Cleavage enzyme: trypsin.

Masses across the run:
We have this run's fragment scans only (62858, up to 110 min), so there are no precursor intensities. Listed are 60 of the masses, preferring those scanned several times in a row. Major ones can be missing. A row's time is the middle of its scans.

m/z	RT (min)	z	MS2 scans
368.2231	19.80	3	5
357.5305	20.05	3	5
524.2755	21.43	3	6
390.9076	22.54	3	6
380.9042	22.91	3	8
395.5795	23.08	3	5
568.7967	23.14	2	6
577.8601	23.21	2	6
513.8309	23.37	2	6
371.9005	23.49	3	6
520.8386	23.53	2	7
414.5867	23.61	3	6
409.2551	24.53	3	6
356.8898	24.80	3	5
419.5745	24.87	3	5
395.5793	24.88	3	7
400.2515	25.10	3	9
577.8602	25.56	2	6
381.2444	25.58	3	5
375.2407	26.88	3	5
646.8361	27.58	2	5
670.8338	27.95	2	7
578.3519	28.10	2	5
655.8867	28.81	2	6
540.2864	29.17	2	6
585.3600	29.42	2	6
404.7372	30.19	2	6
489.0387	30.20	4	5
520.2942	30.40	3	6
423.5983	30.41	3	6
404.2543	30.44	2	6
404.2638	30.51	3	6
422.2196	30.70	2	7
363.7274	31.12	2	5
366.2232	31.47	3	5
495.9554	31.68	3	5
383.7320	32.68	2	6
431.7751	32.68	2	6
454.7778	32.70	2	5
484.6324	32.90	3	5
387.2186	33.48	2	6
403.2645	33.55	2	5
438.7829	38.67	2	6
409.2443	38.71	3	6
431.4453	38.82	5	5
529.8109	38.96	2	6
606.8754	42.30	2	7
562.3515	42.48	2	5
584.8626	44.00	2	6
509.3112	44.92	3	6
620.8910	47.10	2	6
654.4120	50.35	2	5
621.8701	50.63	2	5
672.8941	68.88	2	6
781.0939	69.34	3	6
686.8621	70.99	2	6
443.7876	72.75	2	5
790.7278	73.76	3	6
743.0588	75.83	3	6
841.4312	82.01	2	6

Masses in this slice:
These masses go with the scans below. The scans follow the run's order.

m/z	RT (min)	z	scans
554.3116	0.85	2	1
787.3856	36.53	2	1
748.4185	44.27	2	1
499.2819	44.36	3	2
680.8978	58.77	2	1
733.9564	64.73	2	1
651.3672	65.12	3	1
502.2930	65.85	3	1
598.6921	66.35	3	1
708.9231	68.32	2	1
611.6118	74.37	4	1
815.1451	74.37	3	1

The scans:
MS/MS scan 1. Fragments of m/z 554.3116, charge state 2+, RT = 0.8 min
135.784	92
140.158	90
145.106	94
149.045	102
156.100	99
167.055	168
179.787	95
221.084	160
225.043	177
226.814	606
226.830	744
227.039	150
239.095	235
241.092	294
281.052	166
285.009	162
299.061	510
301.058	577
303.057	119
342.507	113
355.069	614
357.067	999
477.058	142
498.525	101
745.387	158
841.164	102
Fragment annotation: -
Top hit: not identified

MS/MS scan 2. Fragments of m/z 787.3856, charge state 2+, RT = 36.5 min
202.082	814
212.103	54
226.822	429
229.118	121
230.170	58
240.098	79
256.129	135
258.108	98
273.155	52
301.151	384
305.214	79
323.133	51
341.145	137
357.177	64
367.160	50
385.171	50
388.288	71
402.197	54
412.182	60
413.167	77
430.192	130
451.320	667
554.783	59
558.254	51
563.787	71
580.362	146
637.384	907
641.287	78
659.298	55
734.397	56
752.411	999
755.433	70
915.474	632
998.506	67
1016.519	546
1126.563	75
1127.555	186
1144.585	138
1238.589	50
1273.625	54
Fragment annotation: 451.320 y1; 580.362 y2; 637.384 y3; 752.411 y4; 915.474 y5; 1016.519 y6; 1144.585 y7; 1273.625 y8; 202.082 b2; 301.151 b3; 430.192 b4; 558.254 b5; 659.298 b6; 734.397 y4-H2O; 998.506 y6-H2O; 1126.563 y7-H2O; 1127.555 y7-NH3; 563.787 y7-H2O++; 412.182 b4-H2O; 413.167 b4-NH3; 641.287 b6-H2O; 273.155 a3; 402.197 a4; 229.118 int VE; 240.098 int EQ-H2O; 258.108 int EQ; 357.177 int VEQ; 305.214 tag ion
Top hit: SNVEQTYDGEK[+304.2071] - 99%

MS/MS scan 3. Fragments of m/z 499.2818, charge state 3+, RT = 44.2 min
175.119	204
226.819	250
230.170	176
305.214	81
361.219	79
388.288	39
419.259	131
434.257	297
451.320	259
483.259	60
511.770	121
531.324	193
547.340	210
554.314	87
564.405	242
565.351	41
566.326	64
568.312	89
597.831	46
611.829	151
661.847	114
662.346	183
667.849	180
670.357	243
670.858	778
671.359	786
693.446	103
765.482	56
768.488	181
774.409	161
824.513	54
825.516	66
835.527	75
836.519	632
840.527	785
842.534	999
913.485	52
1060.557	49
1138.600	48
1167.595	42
Fragment annotation: 175.119 y1; 361.219 y3; 531.324 y5; 774.409 y7; 419.259 b1; 566.326 b2; 483.259 b5++; 511.770 b6++; 568.312 b7++; 611.829 b8++; 913.485 y8-NH3; 1060.557 y9-NH3; 305.214 tag ion
Top hit: [+304.2071]-NFRNEGISVR - 99%

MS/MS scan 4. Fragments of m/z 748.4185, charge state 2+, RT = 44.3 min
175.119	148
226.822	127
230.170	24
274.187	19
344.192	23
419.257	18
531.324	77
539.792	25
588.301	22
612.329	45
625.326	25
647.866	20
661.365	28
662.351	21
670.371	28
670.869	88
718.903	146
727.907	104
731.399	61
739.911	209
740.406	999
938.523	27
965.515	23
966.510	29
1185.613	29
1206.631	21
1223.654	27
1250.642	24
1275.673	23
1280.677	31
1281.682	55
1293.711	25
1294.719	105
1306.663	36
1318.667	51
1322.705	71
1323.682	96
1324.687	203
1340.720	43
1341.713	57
The same neutral mass as scan 3, at another charge and at about the same time. Recurring here: that scan's b1, y1 and y5.
Fragment annotation: 175.119 y1; 274.187 y2; 531.324 y5; 419.257 b1; 965.515 b5; 661.365 b9++; 344.192 y3-NH3; 739.911 prec-NH3++
Top hit: [+304.2071]-NFRNEGISVR - 90%

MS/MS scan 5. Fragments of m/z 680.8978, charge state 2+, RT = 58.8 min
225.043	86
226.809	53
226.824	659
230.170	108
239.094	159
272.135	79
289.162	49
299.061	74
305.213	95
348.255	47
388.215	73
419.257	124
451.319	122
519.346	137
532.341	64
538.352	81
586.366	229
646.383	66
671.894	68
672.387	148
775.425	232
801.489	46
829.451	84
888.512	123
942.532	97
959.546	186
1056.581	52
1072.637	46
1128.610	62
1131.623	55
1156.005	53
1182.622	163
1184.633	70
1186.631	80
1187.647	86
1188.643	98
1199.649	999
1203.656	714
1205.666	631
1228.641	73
Fragment annotation: 289.162 y2; 586.366 y5; 829.451 y7; 942.532 y8; 419.257 b1; 532.341 b2; 646.383 b3; 775.425 b4; 888.512 b5; 959.546 b6; 1072.637 b7; 272.135 y2-NH3; 671.894 prec-H2O++; 672.387 prec-NH3++; 305.213 tag ion
Top hit: [+304.2071]-NLNELAINR - 99%

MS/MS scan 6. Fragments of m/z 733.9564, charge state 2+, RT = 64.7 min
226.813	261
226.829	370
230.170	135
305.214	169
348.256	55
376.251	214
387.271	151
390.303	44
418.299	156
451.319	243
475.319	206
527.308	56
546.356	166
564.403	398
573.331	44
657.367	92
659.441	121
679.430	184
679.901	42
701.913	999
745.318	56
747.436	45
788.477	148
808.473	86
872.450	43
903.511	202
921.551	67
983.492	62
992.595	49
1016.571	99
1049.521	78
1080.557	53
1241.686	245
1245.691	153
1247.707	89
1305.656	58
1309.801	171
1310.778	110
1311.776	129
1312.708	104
Fragment annotation: 451.319 y1; 564.403 y2; 679.430 y3; 808.473 y4; 921.551 y5; 992.595 y6; 376.251 b1; 475.319 b2; 546.356 b3; 659.441 b4; 788.477 b5; 903.511 b6; 348.256 a1; 305.214 tag ion
Top hit: [+304.2071]-AVAIEN[+0.9840]LK[+304.2071] - 99%

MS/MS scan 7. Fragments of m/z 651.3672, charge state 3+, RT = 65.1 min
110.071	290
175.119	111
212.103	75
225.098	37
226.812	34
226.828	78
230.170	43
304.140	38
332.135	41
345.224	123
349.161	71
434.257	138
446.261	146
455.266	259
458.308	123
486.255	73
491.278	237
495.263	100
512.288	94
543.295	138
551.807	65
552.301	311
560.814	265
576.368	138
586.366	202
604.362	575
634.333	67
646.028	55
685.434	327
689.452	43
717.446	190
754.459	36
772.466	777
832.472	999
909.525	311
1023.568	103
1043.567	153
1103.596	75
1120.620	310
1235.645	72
Fragment annotation: 175.119 y1; 345.224 y3; 458.308 y4; 586.366 y5; 685.434 y6; 772.466 y7; 909.525 y8; 455.266 y8++; 1023.568 y9; 512.288 y9++; 1120.620 y10; 560.814 y10++; 1235.645 y11; 434.257 b1; 491.278 b2; 604.362 b3; 717.446 b4; 832.472 b5; 1043.567 b7; 634.333 b9++; 754.459 y7-H2O; 446.261 y8-H2O++; 1103.596 y10-NH3; 551.807 y10-H2O++; 552.301 y10-NH3++; 576.368 a3; 689.452 a4; 212.103 int PN; 225.098 int HS; 349.161 int PNH; 110.071 immonium H
Top hit: [+304.2071]-EGLIDPNHSVQIGIR - 99%

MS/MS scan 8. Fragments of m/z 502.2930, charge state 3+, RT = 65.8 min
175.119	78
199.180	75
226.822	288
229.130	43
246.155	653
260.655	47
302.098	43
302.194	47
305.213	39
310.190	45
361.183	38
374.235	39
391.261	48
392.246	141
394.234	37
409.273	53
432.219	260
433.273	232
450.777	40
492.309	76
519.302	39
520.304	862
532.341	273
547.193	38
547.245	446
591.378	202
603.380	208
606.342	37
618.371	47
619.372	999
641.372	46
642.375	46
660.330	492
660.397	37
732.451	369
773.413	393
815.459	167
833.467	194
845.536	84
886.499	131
Fragment annotation: 175.119 y1; 246.155 y2; 361.183 y3; 432.219 y4; 547.245 y5; 660.330 y6; 773.413 y7; 886.499 y8; 392.246 b1; 520.304 b2; 619.372 b3; 732.451 b4; 845.536 b5; 229.130 y2-NH3; 492.309 a2; 591.378 a3; 302.098 int DAD; 305.213 tag ion
Top hit: [+304.2071]-SQVLLIDADAR - 99%

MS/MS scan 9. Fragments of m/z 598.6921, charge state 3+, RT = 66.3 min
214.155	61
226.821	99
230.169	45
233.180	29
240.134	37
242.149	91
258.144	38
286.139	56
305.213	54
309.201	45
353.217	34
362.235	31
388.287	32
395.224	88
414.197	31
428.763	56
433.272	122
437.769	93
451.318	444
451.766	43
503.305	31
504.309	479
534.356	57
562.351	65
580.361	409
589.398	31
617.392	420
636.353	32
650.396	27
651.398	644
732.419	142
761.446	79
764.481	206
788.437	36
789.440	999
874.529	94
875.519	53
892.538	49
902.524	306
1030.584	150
Fragment annotation: 451.318 y1; 580.361 y2; 651.398 y3; 764.481 y4; 892.538 y5; 362.235 b1; 433.272 b2; 504.309 b3; 617.392 b4; 732.419 b5; 789.440 b6; 902.524 b7; 1030.584 b8; 562.351 y2-H2O; 874.529 y5-H2O; 875.519 y5-NH3; 437.769 y5-H2O++; 589.398 a4; 761.446 a6; 214.155 int IQ-CO; 242.149 int IQ; 286.139 int LN[+0.9840]G; 414.197 int N[+0.9840]GIQ; 305.213 tag ion
Top hit: [+304.2071]-GAALN[+0.9840]GIQIAEK[+304.2071] - 99%

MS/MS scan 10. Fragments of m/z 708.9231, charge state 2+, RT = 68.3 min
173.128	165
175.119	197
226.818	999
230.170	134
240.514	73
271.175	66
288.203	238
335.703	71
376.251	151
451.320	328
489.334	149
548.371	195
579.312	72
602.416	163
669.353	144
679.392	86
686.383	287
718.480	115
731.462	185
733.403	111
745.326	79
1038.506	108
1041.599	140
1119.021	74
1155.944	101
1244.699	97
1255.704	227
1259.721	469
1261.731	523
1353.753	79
Fragment annotation: 175.119 y1; 288.203 y2; 686.383 y6; 1041.599 y9; 376.251 b1; 489.334 b2; 602.416 b3; 731.462 b4; 271.175 y2-NH3; 669.353 y6-NH3
Top hit: [+304.2071]-ALLEPTAELR - 90%

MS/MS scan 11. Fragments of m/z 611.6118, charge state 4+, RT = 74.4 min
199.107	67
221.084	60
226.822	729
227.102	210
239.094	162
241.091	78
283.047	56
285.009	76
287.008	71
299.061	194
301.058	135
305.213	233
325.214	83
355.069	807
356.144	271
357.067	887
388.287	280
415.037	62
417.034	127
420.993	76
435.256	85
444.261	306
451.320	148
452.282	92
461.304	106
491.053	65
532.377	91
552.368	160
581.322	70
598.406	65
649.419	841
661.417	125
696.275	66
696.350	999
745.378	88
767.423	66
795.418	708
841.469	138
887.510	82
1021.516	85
Fragment annotation: 451.320 y1; 552.368 y2; 649.419 y3; 325.214 y3++; 452.282 b1; 581.322 b2; 696.350 b3; 795.418 b4; 1021.516 b6; 841.469 b9++; 767.423 a4; 356.144 int PEE; 661.417 int EVK[+304.2071]; 887.510 int PEEVK[+304.2071]; 305.213 tag ion
Top hit: [+304.2071]-FEDVPEEVK[+304.2071]IPTK[+304.2071] - 99%

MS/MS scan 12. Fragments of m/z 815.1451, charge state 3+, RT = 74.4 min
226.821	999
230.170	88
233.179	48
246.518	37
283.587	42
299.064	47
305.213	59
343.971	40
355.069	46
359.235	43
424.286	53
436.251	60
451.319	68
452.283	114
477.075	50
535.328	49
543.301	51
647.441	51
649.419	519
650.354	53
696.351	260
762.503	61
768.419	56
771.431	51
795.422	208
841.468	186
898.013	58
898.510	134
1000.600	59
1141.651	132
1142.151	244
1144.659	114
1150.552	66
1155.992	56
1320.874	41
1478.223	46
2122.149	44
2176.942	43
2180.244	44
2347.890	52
The same neutral mass as scan 11, at another charge and at about the same time. The peaks in common include scan 11's b1, b3, b4, b9++, y1 and y3.
Fragment annotation: 451.319 y1; 649.419 y3; 762.503 y4; 647.441 y6++; 452.283 b1; 696.351 b3; 795.422 b4; 1150.552 b7; 841.468 b9++; 898.013 b10++; 424.286 a1; 1000.600 int PEEVK[+304.2071]I; 305.213 tag ion
Top hit: [+304.2071]-FEDVPEEVK[+304.2071]IPTK[+304.2071] - 99%

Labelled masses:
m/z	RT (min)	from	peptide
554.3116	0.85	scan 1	unlabelled
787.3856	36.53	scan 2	SNVEQTYDGEK[+304.2071]
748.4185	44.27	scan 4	[+304.2071]-NFRNEGISVR
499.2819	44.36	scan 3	[+304.2071]-NFRNEGISVR
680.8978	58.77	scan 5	[+304.2071]-NLNELAINR
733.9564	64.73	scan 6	[+304.2071]-AVAIEN[+0.9840]LK[+304.2071]
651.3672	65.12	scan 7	[+304.2071]-EGLIDPNHSVQIGIR
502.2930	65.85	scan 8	[+304.2071]-SQVLLIDADAR
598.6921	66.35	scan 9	[+304.2071]-GAALN[+0.9840]GIQIAEK[+304.2071]
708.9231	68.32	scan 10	[+304.2071]-ALLEPTAELR
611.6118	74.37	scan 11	[+304.2071]-FEDVPEEVK[+304.2071]IPTK[+304.2071]
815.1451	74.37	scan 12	[+304.2071]-FEDVPEEVK[+304.2071]IPTK[+304.2071]